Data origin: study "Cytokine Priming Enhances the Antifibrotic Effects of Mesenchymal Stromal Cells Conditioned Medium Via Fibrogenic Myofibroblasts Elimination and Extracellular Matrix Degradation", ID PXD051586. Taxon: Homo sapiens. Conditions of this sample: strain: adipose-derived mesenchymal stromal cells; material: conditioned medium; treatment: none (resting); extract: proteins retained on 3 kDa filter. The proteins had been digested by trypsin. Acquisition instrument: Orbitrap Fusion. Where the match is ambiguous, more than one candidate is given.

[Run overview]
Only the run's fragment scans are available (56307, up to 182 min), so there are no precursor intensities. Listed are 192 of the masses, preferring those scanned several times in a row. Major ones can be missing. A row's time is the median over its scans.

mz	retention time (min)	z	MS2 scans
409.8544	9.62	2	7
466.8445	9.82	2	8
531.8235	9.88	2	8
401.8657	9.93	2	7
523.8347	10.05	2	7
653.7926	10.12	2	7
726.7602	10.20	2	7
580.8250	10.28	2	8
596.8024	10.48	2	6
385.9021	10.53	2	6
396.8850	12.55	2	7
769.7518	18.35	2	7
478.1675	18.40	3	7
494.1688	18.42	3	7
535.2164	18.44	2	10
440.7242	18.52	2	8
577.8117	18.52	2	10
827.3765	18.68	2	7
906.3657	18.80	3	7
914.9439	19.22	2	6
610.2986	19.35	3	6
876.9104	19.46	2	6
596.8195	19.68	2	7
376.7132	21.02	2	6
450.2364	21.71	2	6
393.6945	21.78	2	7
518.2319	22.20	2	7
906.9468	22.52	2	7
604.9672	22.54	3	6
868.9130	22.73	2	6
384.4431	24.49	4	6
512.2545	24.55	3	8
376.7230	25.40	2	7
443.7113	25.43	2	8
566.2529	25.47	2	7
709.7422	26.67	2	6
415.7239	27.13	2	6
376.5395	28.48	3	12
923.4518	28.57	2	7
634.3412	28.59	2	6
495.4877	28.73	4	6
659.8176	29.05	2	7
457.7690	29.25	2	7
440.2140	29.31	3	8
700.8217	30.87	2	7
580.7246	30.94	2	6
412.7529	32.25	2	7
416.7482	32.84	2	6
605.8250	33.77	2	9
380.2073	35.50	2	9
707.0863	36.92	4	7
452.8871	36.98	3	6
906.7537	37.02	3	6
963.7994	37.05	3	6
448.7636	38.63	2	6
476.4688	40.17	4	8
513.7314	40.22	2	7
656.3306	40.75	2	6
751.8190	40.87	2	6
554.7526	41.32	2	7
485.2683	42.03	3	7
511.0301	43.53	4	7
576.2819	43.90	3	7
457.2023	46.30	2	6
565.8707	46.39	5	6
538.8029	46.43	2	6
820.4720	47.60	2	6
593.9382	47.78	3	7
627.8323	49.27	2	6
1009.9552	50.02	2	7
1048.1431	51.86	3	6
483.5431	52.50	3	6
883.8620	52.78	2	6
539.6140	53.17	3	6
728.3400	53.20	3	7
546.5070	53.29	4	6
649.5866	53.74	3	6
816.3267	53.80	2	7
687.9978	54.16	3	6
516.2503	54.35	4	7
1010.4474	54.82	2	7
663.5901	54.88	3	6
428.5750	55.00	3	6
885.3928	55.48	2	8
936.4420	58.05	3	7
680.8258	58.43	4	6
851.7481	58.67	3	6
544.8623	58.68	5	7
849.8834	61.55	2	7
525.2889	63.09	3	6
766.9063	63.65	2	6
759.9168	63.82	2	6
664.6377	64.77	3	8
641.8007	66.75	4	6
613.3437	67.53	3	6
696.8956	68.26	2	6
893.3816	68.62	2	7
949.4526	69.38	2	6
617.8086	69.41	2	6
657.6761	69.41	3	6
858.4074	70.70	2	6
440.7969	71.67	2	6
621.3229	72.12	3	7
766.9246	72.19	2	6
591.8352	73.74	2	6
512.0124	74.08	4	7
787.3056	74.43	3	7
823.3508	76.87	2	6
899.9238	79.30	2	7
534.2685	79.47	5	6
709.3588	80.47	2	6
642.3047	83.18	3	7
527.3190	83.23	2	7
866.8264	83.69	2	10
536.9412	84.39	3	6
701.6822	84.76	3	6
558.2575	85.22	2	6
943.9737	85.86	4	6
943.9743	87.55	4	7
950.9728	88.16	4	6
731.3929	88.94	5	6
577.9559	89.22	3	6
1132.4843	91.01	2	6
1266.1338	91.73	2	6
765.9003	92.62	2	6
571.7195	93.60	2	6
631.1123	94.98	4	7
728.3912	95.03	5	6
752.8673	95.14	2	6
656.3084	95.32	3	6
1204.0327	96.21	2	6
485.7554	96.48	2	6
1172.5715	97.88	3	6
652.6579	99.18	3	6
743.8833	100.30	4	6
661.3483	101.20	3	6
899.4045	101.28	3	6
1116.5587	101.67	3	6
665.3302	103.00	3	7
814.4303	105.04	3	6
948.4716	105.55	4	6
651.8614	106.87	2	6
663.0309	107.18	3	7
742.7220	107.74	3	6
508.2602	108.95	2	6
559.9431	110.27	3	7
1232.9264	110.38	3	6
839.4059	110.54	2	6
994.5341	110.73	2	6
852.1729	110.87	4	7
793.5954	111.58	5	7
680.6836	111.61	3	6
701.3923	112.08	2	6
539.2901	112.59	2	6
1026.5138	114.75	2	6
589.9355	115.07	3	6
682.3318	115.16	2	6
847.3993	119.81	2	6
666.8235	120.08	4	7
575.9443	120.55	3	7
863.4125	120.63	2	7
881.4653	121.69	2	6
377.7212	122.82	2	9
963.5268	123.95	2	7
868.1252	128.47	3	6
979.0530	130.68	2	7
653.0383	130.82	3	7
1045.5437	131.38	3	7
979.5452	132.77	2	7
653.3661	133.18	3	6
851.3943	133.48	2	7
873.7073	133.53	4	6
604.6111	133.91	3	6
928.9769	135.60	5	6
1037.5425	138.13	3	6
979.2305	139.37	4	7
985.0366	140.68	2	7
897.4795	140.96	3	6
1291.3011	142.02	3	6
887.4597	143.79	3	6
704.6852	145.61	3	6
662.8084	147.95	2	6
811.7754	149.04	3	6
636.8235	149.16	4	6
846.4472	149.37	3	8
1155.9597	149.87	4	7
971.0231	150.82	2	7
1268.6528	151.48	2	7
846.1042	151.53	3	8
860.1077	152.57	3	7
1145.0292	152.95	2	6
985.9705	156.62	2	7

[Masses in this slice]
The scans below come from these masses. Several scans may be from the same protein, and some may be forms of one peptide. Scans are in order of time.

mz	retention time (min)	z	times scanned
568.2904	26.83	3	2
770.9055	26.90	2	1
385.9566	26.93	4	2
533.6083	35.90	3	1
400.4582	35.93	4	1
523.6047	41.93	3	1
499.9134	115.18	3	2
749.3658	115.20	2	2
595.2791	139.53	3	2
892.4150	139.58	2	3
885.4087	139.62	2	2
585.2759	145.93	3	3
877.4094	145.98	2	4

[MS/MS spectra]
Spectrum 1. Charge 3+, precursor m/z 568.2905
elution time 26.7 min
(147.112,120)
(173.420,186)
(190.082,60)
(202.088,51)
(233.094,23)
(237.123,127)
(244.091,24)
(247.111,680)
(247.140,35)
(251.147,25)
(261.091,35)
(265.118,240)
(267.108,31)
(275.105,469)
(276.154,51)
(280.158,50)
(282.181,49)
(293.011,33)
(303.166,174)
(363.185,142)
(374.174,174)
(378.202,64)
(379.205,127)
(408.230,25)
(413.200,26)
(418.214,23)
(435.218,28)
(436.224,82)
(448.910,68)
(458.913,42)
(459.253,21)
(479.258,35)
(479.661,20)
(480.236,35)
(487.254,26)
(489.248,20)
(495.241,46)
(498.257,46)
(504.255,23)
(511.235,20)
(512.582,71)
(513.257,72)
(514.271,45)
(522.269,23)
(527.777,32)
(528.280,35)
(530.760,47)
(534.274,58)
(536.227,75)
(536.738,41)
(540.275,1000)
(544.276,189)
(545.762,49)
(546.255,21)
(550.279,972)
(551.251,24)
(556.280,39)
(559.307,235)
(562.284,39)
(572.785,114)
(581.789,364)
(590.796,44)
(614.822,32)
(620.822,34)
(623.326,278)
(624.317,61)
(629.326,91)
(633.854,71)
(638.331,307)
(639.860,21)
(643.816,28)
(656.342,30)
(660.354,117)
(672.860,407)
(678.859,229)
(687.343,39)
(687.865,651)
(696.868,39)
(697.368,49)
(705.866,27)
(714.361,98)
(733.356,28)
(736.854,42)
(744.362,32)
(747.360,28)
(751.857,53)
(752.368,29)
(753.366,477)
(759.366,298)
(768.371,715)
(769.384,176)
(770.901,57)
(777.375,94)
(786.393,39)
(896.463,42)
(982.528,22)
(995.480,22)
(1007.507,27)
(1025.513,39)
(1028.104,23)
Sequence: LC[Carboxymethyl]VLHEK[Hex]TPVSEK - fairly high, 85%
Protein: Albumin (ALB, P02769, Bos taurus), a common contaminant
Interpreted peaks: y1 147.11 | y2 276.15 | y3 363.19 | y5 559.31 | y5 2+ 280.16 | y6 660.35 | y8 2+ 540.28 | b2 275.11 | b3 374.17 | b4 487.25 | b5 624.32 | b6 753.37 | b8 2+ 572.79 | b11 2+ 714.36 | y10-H2O 2+ 656.34 | y11-H2O 2+ 705.87 | y12-H2O 2+ 786.39 | b7-H2O 2+ 513.26 | a2 247.11 | prec-H2O 3+ 562.28 | PVSE internal 413.20 | VLHE internal 479.26 | C[Carboxymethyl]VLH internal 511.24

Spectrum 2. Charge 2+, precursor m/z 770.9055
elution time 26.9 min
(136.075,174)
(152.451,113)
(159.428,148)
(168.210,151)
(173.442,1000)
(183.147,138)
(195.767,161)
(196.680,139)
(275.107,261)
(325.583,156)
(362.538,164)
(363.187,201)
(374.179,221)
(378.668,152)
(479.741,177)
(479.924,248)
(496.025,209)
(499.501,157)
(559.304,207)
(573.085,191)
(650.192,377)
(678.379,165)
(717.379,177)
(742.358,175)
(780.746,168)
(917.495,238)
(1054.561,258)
Against scan 1, the neutral mass is about 162.05 Da lighter. Shared peaks include that scan's b2, b3, y3 and y5.
Sequence: LC[Carboxymethyl]VLHEKTPVSEK - high, 99%
Protein: Albumin (ALB, P02769, Bos taurus), a common contaminant
Interpreted peaks: y3 363.19 | y5 559.30 | y8 917.50 | y9 1054.56 | b2 275.11 | b3 374.18

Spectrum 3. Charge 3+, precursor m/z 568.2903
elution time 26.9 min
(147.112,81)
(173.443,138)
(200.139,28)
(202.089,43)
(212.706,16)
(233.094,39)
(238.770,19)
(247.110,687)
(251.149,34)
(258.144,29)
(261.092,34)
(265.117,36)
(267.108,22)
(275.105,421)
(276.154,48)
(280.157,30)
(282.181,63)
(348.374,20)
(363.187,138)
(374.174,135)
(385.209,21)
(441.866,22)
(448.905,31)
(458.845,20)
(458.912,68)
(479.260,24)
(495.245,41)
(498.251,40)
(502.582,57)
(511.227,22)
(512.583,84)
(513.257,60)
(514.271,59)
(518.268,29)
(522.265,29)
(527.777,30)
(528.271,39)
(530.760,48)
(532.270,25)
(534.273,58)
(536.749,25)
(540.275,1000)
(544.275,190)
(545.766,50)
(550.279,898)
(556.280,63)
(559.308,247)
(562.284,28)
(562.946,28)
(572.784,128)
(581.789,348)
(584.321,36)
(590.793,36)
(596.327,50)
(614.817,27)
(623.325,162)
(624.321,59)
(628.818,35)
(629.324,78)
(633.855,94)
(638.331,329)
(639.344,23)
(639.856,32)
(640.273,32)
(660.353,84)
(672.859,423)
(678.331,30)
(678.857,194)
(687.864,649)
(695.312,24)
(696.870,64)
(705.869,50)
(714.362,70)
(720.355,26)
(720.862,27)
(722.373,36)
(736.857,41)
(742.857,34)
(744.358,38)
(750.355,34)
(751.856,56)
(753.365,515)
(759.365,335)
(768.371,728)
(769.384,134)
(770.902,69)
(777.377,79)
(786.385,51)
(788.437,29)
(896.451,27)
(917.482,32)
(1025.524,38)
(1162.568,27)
Same precursor as scan 1 and at about the same time. Recurring here: that scan's b11 2+, y1, y2, y3, y5, y5 2+, y6 and y8 2+.
Sequence: LC[Carboxymethyl]VLHEK[Hex]TPVSEK - medium, 65%
Protein: Albumin (ALB, P02769, Bos taurus), a common contaminant, if the peptide is right
Interpreted peaks: y1 147.11 | y2 276.15 | y3 363.19 | y5 559.31 | y5 2+ 280.16 | y6 660.35 | y8 2+ 540.28 | b2 275.11 | b3 374.17 | b5 624.32 | b6 753.37 | b7 2+ 522.27 | b8 2+ 572.78 | b11 2+ 714.36 | y2-H2O 258.14 | y11-H2O 2+ 705.87 | y12-H2O 2+ 786.39 | b7-H2O 2+ 513.26 | a2 247.11 | prec-H2O 3+ 562.28 | TPVS internal 385.21 | VLHE internal 479.26

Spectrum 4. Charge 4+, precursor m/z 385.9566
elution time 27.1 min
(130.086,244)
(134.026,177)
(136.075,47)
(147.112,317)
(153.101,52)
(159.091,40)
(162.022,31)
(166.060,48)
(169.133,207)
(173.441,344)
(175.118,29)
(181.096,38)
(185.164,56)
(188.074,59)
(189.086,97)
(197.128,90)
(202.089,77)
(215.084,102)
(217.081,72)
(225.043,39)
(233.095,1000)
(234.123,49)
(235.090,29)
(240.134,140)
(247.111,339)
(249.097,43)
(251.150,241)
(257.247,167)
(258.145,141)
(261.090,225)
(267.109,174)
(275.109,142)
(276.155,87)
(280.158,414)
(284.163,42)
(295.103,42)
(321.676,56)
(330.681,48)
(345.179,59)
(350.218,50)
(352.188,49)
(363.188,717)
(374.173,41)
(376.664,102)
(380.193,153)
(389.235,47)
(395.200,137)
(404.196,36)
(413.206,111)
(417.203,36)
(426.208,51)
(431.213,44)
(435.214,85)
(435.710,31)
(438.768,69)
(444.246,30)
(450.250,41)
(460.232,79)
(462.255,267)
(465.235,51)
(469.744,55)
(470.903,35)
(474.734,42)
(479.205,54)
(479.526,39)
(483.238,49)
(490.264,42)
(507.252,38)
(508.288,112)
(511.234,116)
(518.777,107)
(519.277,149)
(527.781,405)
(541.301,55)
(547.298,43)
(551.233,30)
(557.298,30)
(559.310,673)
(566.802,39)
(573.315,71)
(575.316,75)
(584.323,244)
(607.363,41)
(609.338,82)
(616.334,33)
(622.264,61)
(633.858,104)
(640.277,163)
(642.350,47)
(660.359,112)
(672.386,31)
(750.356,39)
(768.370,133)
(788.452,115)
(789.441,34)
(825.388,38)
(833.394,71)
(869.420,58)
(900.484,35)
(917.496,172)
The same neutral mass as scan 2, at another charge and at about the same time. Recurring here: scan 2's b2, b3, y3, y5 and y8.
Sequence: LC[Carboxymethyl]VLHEKTPVSEK - high, 99%
Protein: Albumin (ALB, P02769, Bos taurus), a common contaminant
Interpreted peaks: y1 147.11 | y2 276.16 | y3 363.19 | y4 462.26 | y5 559.31 | y5 2+ 280.16 | y6 660.36 | y6 2+ 330.68 | y7 788.45 | y8 917.50 | y9 2+ 527.78 | y9 3+ 352.19 | y10 2+ 584.32 | y11 2+ 633.86 | b2 275.11 | b3 374.17 | y1-NH3 130.09 | y2-H2O 258.15 | y3-H2O 345.18 | y4-H2O 444.25 | y5-H2O 541.30 | y6-H2O 642.35 | y6-H2O 2+ 321.68 | y8-H2O 2+ 450.25 | y9-H2O 2+ 518.78 | y10-H2O 2+ 575.32 | b8-NH3 2+ 483.24 | a2 247.11 | PV-CO internal 169.13 | SE-CO internal 189.09 | PV internal 197.13 | SE internal 217.08 | C[Carboxymethyl]V-CO internal 233.10 | HE-H2O internal 249.10 | LH internal 251.15 | C[Carboxymethyl]V internal 261.09 | HE internal 267.11 | PVS internal 284.16 | VLH internal 350.22 | LHE internal 380.19 | PVSE internal 413.21 | LHEK internal 508.29 | C[Carboxymethyl]VLH internal 511.23

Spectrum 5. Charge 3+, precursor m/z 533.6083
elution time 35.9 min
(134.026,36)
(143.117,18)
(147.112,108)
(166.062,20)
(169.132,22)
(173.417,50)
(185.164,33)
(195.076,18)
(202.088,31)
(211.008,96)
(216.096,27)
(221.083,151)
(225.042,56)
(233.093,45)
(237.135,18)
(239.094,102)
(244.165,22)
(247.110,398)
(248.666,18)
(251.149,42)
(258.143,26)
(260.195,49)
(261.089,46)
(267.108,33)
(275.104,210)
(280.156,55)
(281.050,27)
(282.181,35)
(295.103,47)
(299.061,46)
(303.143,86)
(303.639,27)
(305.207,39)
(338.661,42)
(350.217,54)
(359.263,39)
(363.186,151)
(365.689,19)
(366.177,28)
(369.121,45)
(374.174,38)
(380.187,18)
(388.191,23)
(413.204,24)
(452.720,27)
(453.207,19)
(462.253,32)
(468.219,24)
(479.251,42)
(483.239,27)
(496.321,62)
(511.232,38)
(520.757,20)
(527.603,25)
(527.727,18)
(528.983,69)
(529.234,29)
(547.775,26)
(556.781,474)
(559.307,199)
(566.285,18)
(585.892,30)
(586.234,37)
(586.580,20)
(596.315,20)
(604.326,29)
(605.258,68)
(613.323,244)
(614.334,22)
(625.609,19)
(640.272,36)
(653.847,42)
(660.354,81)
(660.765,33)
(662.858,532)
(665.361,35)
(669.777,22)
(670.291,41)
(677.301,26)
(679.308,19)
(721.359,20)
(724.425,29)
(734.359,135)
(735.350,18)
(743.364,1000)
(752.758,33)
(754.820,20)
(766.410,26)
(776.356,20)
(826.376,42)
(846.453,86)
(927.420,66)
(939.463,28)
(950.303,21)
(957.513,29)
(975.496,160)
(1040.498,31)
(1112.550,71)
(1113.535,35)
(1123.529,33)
Relative to scan 4, the neutral mass is about 58.01 Da heavier. Recurring here: scan 4's b2, b3, y1, y3, y4, y5, y5 2+ and y6. Shifted by that mass, divided by the ion's charge: scan 4's y7 to 846.45, y8 to 975.50, y9 2+ to 556.78, y10 2+ to 613.32, y11 2+ to 662.86.
Sequence: LC[Carboxymethyl]VLHEK[Carboxymethyl]TPVSEK - medium, 75%
Protein: Albumin (ALB, P02769, Bos taurus), a common contaminant, if the peptide is right
Interpreted peaks: y1 147.11 | y3 363.19 | y4 462.25 | y5 559.31 | y5 2+ 280.16 | y6 660.35 | y7 846.45 | y8 975.50 | y9 1112.55 | y9 2+ 556.78 | y10 2+ 613.32 | y11 2+ 662.86 | y12 2+ 743.36 | b2 275.10 | b3 374.17 | b7 939.46 | b8 1040.50 | b8 2+ 520.76 | y2-H2O 258.14 | y8-H2O 2+ 479.25 | y9-H2O 2+ 547.78 | y10-H2O 2+ 604.33 | y11-H2O 2+ 653.85 | y12-H2O 2+ 734.36 | b6-H2O 735.35 | a2 247.11 | prec-H2O 3+ 527.60 | C[Carboxymethyl]V-CO internal 233.09 | LH internal 251.15 | C[Carboxymethyl]V internal 261.09 | HE internal 267.11 | VLH internal 350.22 | PVSE internal 413.20 | HEK[Carboxymethyl] internal 453.21 | C[Carboxymethyl]VLH internal 511.23

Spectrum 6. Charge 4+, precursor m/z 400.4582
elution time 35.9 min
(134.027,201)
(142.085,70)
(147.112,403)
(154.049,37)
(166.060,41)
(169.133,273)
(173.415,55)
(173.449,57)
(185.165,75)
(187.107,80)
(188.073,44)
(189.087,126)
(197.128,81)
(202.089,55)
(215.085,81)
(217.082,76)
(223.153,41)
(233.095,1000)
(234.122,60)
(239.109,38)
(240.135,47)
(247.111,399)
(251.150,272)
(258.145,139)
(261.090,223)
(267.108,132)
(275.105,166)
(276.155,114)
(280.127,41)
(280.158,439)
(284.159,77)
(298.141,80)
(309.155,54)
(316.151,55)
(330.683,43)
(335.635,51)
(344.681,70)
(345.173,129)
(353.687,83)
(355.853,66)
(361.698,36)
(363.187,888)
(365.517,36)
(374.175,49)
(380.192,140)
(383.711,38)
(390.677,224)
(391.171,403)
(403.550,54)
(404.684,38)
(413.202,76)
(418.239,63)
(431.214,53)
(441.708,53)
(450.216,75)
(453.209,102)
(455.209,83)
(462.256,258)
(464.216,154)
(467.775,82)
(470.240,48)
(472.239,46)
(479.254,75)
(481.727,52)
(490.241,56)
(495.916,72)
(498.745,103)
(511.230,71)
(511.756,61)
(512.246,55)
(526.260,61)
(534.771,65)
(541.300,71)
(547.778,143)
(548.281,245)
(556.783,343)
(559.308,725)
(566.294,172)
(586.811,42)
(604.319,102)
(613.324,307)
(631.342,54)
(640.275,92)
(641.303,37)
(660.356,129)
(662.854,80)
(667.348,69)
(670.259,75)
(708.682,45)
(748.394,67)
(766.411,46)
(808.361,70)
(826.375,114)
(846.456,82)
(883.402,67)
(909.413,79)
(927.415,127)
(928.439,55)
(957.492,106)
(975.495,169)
Against scan 4, the neutral mass is about 58.01 Da heavier. Recurring here: scan 4's y1, y2, y3, y4, y5, y5 2+, y6 and y6 2+. Moved by the same mass, divided by the ion's charge: that scan's y7 to 846.46, y8 to 975.50, y9 2+ to 556.78, y10 2+ to 613.32, y11 2+ to 662.85.
Sequence: LC[Carboxymethyl]VLHEK[Carboxymethyl]TPVSEK - medium, 75%
Protein: Albumin (ALB, P02769, Bos taurus), a common contaminant, if the peptide is right
Interpreted peaks: y1 147.11 | y2 276.16 | y3 363.19 | y4 462.26 | y5 559.31 | y5 2+ 280.16 | y6 660.36 | y6 2+ 330.68 | y7 846.46 | y8 975.50 | y9 2+ 556.78 | y10 2+ 613.32 | y11 2+ 662.85 | y12 3+ 495.92 | b2 275.11 | b3 374.18 | y2-H2O 258.15 | y3-H2O 345.17 | y5-H2O 541.30 | y8-H2O 957.49 | y9-H2O 2+ 547.78 | y10-H2O 2+ 604.32 | b8-H2O 2+ 511.76 | b8-NH3 2+ 512.25 | a2 247.11 | PV-CO internal 169.13 | VS internal 187.11 | SE-CO internal 189.09 | PV internal 197.13 | SE internal 217.08 | LH-CO internal 223.15 | C[Carboxymethyl]V-CO internal 233.10 | LH internal 251.15 | C[Carboxymethyl]V internal 261.09 | HE internal 267.11 | PVS internal 284.16 | EK[Carboxymethyl]-H2O internal 298.14 | EK[Carboxymethyl] internal 316.15 | LHE internal 380.19 | PVSE internal 413.20 | HEK[Carboxymethyl] internal 453.21 | C[Carboxymethyl]VLH internal 511.23 | LHEK[Carboxymethyl] internal 566.29

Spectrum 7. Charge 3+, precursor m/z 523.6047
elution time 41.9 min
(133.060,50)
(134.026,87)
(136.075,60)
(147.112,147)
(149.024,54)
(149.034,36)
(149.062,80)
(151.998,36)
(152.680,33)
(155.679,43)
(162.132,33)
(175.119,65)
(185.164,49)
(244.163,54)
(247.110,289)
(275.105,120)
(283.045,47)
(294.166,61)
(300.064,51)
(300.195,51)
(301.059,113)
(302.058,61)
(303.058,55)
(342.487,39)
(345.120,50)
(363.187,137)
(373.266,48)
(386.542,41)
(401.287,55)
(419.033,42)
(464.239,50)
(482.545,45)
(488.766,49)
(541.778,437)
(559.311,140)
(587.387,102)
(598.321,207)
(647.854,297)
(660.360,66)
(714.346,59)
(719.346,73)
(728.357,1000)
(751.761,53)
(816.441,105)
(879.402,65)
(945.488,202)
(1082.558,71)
Compared with scan 4, the neutral mass is about 27.99 Da heavier. The peaks in common include scan 4's b2, y1, y3, y5 and y6. Moved by the same mass, divided by the ion's charge: scan 4's y7 to 816.44, y8 to 945.49, y9 2+ to 541.78, y10 2+ to 598.32, y11 2+ to 647.85.
Sequence: LC[Carboxymethyl]VLHEK[Formyl]TPVSEK - fairly high, 85%; alternatively LC[Carboxymethyl]VLHEKT[Formyl]PVSEK - very low, 5%
Positional isomers that this scan does not fully resolve.
Protein: Albumin (ALB, P02769, Bos taurus), a common contaminant
Interpreted peaks (best match): y1 147.11 | y3 363.19 | y5 559.31 | y6 660.36 | y7 816.44 | y8 945.49 | y9 1082.56 | y9 2+ 541.78 | y10 2+ 598.32 | y11 2+ 647.85 | y12 2+ 728.36 | b2 275.11 | y8-H2O 2+ 464.24 | y12-H2O 2+ 719.35 | a2 247.11

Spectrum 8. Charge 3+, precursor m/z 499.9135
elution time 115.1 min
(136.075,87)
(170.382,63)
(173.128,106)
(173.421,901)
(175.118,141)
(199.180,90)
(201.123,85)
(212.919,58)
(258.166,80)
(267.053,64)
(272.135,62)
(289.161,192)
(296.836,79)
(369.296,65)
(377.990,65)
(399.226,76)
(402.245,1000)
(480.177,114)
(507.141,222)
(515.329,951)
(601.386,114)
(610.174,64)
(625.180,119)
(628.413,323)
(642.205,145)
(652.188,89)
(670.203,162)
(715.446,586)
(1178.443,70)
Sequence: C[Carboxymethyl]TEDYLSLILNR - high, 99%
Protein: Albumin (ALB, P02769, Bos taurus), a common contaminant
Interpreted peaks: y1 175.12 | y2 289.16 | y3 402.25 | y4 515.33 | y4 2+ 258.17 | y5 628.41 | y6 715.45 | b4 507.14 | b5 670.20 | y2-NH3 272.14 | b5-H2O 652.19 | a5 642.21 | LS-CO internal 173.13 | LS internal 201.12 | imm(Y) 136.08

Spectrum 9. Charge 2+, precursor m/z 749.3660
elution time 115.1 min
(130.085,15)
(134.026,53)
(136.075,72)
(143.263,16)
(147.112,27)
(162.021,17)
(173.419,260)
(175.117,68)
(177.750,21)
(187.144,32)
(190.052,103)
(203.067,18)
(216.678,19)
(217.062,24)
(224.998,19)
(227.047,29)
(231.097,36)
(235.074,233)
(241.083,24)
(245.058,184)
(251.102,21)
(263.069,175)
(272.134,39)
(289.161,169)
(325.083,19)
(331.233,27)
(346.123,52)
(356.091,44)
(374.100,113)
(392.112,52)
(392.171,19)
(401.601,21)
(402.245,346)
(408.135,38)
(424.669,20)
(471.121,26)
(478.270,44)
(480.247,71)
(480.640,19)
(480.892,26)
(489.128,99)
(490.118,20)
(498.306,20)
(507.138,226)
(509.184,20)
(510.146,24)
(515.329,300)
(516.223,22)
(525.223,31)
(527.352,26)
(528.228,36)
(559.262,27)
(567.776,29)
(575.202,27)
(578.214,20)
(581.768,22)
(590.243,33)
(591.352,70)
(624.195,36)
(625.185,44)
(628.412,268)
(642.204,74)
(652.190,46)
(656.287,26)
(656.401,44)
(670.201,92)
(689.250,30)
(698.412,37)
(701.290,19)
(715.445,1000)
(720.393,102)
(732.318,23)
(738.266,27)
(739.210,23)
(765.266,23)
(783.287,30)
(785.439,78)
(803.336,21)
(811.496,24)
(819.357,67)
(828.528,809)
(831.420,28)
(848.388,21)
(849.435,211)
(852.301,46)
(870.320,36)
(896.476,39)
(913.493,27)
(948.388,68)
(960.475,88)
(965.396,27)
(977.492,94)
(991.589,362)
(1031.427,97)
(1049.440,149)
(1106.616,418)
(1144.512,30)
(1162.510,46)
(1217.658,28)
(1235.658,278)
Same neutral mass as scan 8, in a different charge state and at about the same time. Recurring here: that scan's b4, b5, y1, y2, y3, y4, y5 and y6.
Sequence: C[Carboxymethyl]TEDYLSLILNR - high, 99%
Protein: Albumin (ALB, P02769, Bos taurus), a common contaminant
Interpreted peaks: y1 175.12 | y2 289.16 | y3 402.25 | y4 515.33 | y5 628.41 | y6 715.45 | y7 828.53 | y8 991.59 | y9 1106.62 | y10 1235.66 | b2 263.07 | b3 392.11 | b4 507.14 | b5 670.20 | b6 783.29 | b7 870.32 | y2-NH3 272.13 | y4-NH3 498.31 | y6-NH3 698.41 | y7-NH3 811.50 | y10-H2O 1217.66 | b2-H2O 245.06 | b3-H2O 374.10 | b4-H2O 489.13 | b5-H2O 652.19 | b7-H2O 852.30 | b8-H2O 965.40 | a1 134.03 | a2 235.07 | a5 642.20 | TE internal 231.10 | TED internal 346.12 | TEDY internal 509.18 | imm(Y) 136.08

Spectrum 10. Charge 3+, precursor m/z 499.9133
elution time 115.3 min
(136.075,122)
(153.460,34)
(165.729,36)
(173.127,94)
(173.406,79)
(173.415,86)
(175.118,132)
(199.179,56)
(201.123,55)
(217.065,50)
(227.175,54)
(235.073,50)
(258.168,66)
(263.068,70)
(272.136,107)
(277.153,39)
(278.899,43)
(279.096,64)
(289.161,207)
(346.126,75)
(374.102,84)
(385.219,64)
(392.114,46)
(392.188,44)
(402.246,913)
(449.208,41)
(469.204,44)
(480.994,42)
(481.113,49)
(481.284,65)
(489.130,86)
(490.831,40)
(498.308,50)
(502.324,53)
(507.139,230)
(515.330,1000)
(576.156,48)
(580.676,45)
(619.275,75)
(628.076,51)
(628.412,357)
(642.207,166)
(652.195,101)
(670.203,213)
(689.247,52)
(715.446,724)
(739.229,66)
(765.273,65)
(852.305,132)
Same precursor as scan 8 and at about the same time. The peaks in common include scan 8's b5, y1, y2, y3, y4, y4 2+, y5 and y6.
Sequence: C[Carboxymethyl]TEDYLSLILNR - high, 99%
Protein: Albumin (ALB, P02769, Bos taurus), a common contaminant
Interpreted peaks: y1 175.12 | y2 289.16 | y3 402.25 | y4 515.33 | y4 2+ 258.17 | y5 628.41 | y6 715.45 | b2 263.07 | b3 392.11 | b4 507.14 | b5 670.20 | y2-NH3 272.14 | y3-NH3 385.22 | y4-NH3 498.31 | b3-H2O 374.10 | b4-H2O 489.13 | b5-H2O 652.20 | b6-H2O 765.27 | b7-H2O 852.31 | a2 235.07 | a5 642.21 | LS-CO internal 173.13 | LI-CO internal 199.18 | LS internal 201.12 | LI internal 227.18 | YL internal 277.15 | DY internal 279.10 | TED internal 346.13 | imm(Y) 136.08

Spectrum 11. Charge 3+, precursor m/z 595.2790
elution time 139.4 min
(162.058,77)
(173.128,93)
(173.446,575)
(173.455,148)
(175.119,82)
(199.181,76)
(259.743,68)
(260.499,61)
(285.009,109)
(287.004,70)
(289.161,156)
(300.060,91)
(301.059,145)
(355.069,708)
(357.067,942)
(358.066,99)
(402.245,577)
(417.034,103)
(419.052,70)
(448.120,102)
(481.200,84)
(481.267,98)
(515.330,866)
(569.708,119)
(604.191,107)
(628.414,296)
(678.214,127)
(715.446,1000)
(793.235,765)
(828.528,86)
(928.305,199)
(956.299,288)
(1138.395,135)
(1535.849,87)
Relative to scan 8, this peptide measures about 286.10 Da heavier. The peaks in common include scan 8's y1, y2, y3, y4, y5 and y6. Shifted by that mass: that scan's b4 to 793.24 (b6 here), b5 to 956.30 (b7 here).
Sequence: [Acetyl]-M[Oxidation]PC[Carboxymethyl]TEDYLSLILNR - medium, 70%; alternatively [Acetyl]-MP[Oxidation]C[Carboxymethyl]TEDYLSLILNR - very low, 20%
Positional isomers that this scan does not fully resolve.
Protein: Albumin (ALB, P02769, Bos taurus), a common contaminant
Interpreted peaks (best match): y1 175.12 | y2 289.16 | y3 402.25 | y4 515.33 | y5 628.41 | y6 715.45 | y7 828.53 | b3 448.12 | b5 678.21 | b6 793.24 | b7 956.30 | b9-H2O 1138.40 | a1 162.06 | a7 928.31 | PC[Carboxymethyl]TED internal 604.19

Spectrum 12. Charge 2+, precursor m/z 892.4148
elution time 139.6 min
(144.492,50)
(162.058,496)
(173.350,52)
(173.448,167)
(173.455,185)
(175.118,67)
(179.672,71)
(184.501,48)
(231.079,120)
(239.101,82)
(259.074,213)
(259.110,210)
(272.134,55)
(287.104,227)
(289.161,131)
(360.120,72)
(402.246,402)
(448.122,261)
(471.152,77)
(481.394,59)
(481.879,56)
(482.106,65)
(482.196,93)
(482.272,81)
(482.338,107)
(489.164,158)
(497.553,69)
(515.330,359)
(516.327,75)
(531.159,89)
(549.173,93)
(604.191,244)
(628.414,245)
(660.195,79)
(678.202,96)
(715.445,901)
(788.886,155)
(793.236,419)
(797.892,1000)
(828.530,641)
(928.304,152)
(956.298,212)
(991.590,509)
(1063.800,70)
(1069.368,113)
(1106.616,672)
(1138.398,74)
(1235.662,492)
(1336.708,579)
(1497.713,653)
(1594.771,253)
Compared with scan 8, this peptide measures about 286.10 Da heavier. The peaks in common include scan 8's y1, y2, y3, y4, y5 and y6. Shifted by that mass: scan 8's b4 to 793.24 (b6 here), b5 to 956.30 (b7 here).
Sequence: [Acetyl]-M[Oxidation]PC[Carboxymethyl]TEDYLSLILNR - fairly high, 90%
Protein: Albumin (ALB, P02769, Bos taurus), a common contaminant
Interpreted peaks: y1 175.12 | y2 289.16 | y3 402.25 | y4 515.33 | y5 628.41 | y6 715.45 | y7 828.53 | y8 991.59 | y9 1106.62 | y10 1235.66 | y11 1336.71 | y12 1497.71 | y13 1594.77 | y13 2+ 797.89 | b2 287.10 | b3 448.12 | b4 549.17 | b5 678.20 | b6 793.24 | b7 956.30 | y2-NH3 272.13 | y13-H2O 2+ 788.89 | b4-H2O 531.16 | b5-H2O 660.20 | b9-H2O 1138.40 | a1 162.06 | a2 259.11 | a7 928.30 | PC[Carboxymethyl]-CO internal 231.08 | PC[Carboxymethyl] internal 259.07 | PC[Carboxymethyl]T internal 360.12 | PC[Carboxymethyl]TE internal 489.16 | PC[Carboxymethyl]TED internal 604.19

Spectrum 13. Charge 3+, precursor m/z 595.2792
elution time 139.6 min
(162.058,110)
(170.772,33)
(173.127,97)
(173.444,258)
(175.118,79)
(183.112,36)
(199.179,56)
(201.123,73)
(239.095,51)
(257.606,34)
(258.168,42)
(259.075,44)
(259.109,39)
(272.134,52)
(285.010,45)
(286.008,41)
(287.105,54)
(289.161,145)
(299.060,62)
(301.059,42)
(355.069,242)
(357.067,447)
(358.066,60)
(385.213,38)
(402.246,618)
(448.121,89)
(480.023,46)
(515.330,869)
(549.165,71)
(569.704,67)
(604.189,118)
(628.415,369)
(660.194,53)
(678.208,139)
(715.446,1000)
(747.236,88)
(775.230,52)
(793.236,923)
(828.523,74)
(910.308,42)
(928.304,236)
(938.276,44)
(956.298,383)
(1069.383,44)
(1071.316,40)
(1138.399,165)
Sequence: [Acetyl]-M[Oxidation]PC[Carboxymethyl]TEDYLSLILNR - low, 50%; alternatively [Acetyl]-MP[Oxidation]C[Carboxymethyl]TEDYLSLILNR - low, 40%
Positional isomers that this scan does not fully resolve.
Protein: Albumin (ALB, P02769, Bos taurus), a common contaminant
Interpreted peaks (best match): y1 175.12 | y2 289.16 | y3 402.25 | y4 515.33 | y4 2+ 258.17 | y5 628.42 | y6 715.45 | y7 828.52 | b2 287.11 | b3 448.12 | b4 549.17 | b5 678.21 | b6 793.24 | b7 956.30 | b8 1069.38 | y2-NH3 272.13 | y3-NH3 385.21 | b5-H2O 660.19 | b6-H2O 775.23 | b9-H2O 1138.40 | a1 162.06 | a2 259.11 | a7 928.30 | LS-CO internal 173.13 | LS-H2O internal 183.11 | LS internal 201.12 | PC[Carboxymethyl] internal 259.08 | PC[Carboxymethyl]TED internal 604.19

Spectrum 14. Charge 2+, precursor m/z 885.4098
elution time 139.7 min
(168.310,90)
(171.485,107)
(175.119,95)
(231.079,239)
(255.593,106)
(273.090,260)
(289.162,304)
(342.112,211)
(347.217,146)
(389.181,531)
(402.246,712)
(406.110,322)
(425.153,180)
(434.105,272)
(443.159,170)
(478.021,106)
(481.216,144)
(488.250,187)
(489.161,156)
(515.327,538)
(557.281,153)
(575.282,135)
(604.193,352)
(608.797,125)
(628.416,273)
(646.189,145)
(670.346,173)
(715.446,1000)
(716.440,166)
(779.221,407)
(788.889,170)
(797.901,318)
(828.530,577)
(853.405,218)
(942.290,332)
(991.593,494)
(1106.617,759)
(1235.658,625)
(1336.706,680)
Against scan 12, this peptide measures about 14.01 Da lighter. The peaks in common include that scan's y5, y6, y7, y8, y9, y10, y11 and y13 2+. Shifted by that mass: scan 12's b2 to 273.09, b3 to 434.11, b6 to 779.22, b7 to 942.29.
Sequence: [Formyl]-M[Oxidation]PC[Carboxymethyl]TEDYLSLILNR - medium, 65%; alternatively [Formyl]-MP[Oxidation]C[Carboxymethyl]TEDYLSLILNR - very low, 25%
Positional isomers that this scan does not fully resolve.
Protein: Albumin (ALB, P02769, Bos taurus), a common contaminant
Interpreted peaks (best match): y1 175.12 | y2 289.16 | y3 402.25 | y4 515.33 | y5 628.42 | y6 715.45 | y7 828.53 | y8 991.59 | y9 1106.62 | y10 1235.66 | y11 1336.71 | y13 2+ 797.90 | b2 273.09 | b3 434.11 | b6 779.22 | b7 942.29 | y13-H2O 2+ 788.89 | b5-H2O 646.19 | a3 406.11 | prec-CH4SO 2+ 853.41 | PC[Carboxymethyl]TED internal 604.19

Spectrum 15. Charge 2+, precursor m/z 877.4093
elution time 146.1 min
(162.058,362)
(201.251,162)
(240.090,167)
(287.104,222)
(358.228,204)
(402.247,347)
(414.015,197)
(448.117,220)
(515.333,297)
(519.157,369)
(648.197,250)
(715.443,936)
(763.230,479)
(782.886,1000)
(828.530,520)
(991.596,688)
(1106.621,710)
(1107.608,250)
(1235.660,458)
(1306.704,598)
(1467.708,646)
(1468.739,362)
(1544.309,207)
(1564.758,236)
Against scan 8, the neutral mass is about 256.09 Da heavier. Recurring here: that scan's y3, y4 and y6. Moved by the same mass: scan 8's b4 to 763.23 (b6 here).
Sequence: [Formyl]-MPC[Carboxymethyl]TEDYLSLILNR - fairly high, 85%; alternatively MPC[Carboxymethyl]T[Formyl]EDYLSLILNR - very low, 5%
Positional isomers that this scan does not fully resolve.
Protein: Albumin (ALB, P02769, Bos taurus), a common contaminant
Interpreted peaks (best match): y3 402.25 | y4 515.33 | y6 715.44 | y7 828.53 | y8 991.60 | y9 1106.62 | y10 1235.66 | b4 519.16 | b5 648.20 | b6 763.23

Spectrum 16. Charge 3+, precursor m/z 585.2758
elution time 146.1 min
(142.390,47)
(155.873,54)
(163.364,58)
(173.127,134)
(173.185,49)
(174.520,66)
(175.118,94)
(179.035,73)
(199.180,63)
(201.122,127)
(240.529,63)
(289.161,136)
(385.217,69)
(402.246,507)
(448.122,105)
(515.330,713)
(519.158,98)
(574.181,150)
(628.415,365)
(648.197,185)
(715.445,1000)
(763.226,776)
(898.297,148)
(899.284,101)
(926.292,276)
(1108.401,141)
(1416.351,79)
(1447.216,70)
Same neutral mass as scan 15, at another charge and at about the same time. The peaks in common include that scan's b4, b5, b6, y3, y4 and y6.
Sequence: [Formyl]-MPC[Carboxymethyl]TEDYLSLILNR - medium, 80%; alternatively MPC[Carboxymethyl]T[Formyl]EDYLSLILNR - very low, 10%
Positional isomers that this scan does not fully resolve.
Protein: Albumin (ALB, P02769, Bos taurus), a common contaminant
Interpreted peaks (best match): y1 175.12 | y2 289.16 | y3 402.25 | y4 515.33 | y5 628.42 | y6 715.45 | b4 519.16 | b5 648.20 | b6 763.23 | b7 926.29 | y3-NH3 385.22 | b9-H2O 1108.40 | a7 898.30 | LS-CO internal 173.13 | LS internal 201.12

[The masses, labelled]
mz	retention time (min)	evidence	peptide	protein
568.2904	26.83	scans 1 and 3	LC[Carboxymethyl]VLHEK[Hex]TPVSEK	ALB of Bos taurus, a contaminant
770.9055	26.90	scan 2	LC[Carboxymethyl]VLHEKTPVSEK	ALB of Bos taurus, a contaminant
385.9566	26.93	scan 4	LC[Carboxymethyl]VLHEKTPVSEK	ALB of Bos taurus, a contaminant
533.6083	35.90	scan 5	LC[Carboxymethyl]VLHEK[Carboxymethyl]TPVSEK (uncertain)	ALB of Bos taurus, a contaminant, if the peptide is right
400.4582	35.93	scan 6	LC[Carboxymethyl]VLHEK[Carboxymethyl]TPVSEK (uncertain)	ALB of Bos taurus, a contaminant, if the peptide is right
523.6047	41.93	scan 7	LC[Carboxymethyl]VLHEK[Formyl]TPVSEK (site uncertain)	ALB of Bos taurus, a contaminant
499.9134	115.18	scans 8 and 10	C[Carboxymethyl]TEDYLSLILNR	ALB of Bos taurus, a contaminant
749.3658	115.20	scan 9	C[Carboxymethyl]TEDYLSLILNR	ALB of Bos taurus, a contaminant
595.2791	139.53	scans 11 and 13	[Acetyl]-M[Oxidation]PC[Carboxymethyl]TEDYLSLILNR (site uncertain)	ALB of Bos taurus, a contaminant
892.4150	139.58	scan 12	[Acetyl]-M[Oxidation]PC[Carboxymethyl]TEDYLSLILNR	ALB of Bos taurus, a contaminant
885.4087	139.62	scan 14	[Formyl]-M[Oxidation]PC[Carboxymethyl]TEDYLSLILNR (site uncertain)	ALB of Bos taurus, a contaminant
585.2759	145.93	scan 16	[Formyl]-MPC[Carboxymethyl]TEDYLSLILNR (site uncertain)	ALB of Bos taurus, a contaminant
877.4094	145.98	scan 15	[Formyl]-MPC[Carboxymethyl]TEDYLSLILNR (site uncertain)	ALB of Bos taurus, a contaminant

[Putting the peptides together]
- Scans 1, 2, 4, 7, 8, 9, 10, 11, 12, 13, 14, 15 and 16: 3 peptides of Albumin (ALB, P02769, Bos taurus), a common contaminant. These scans cover residues 469-495 of its 607 residues. Scans 3, 5 and 6 may belong here too.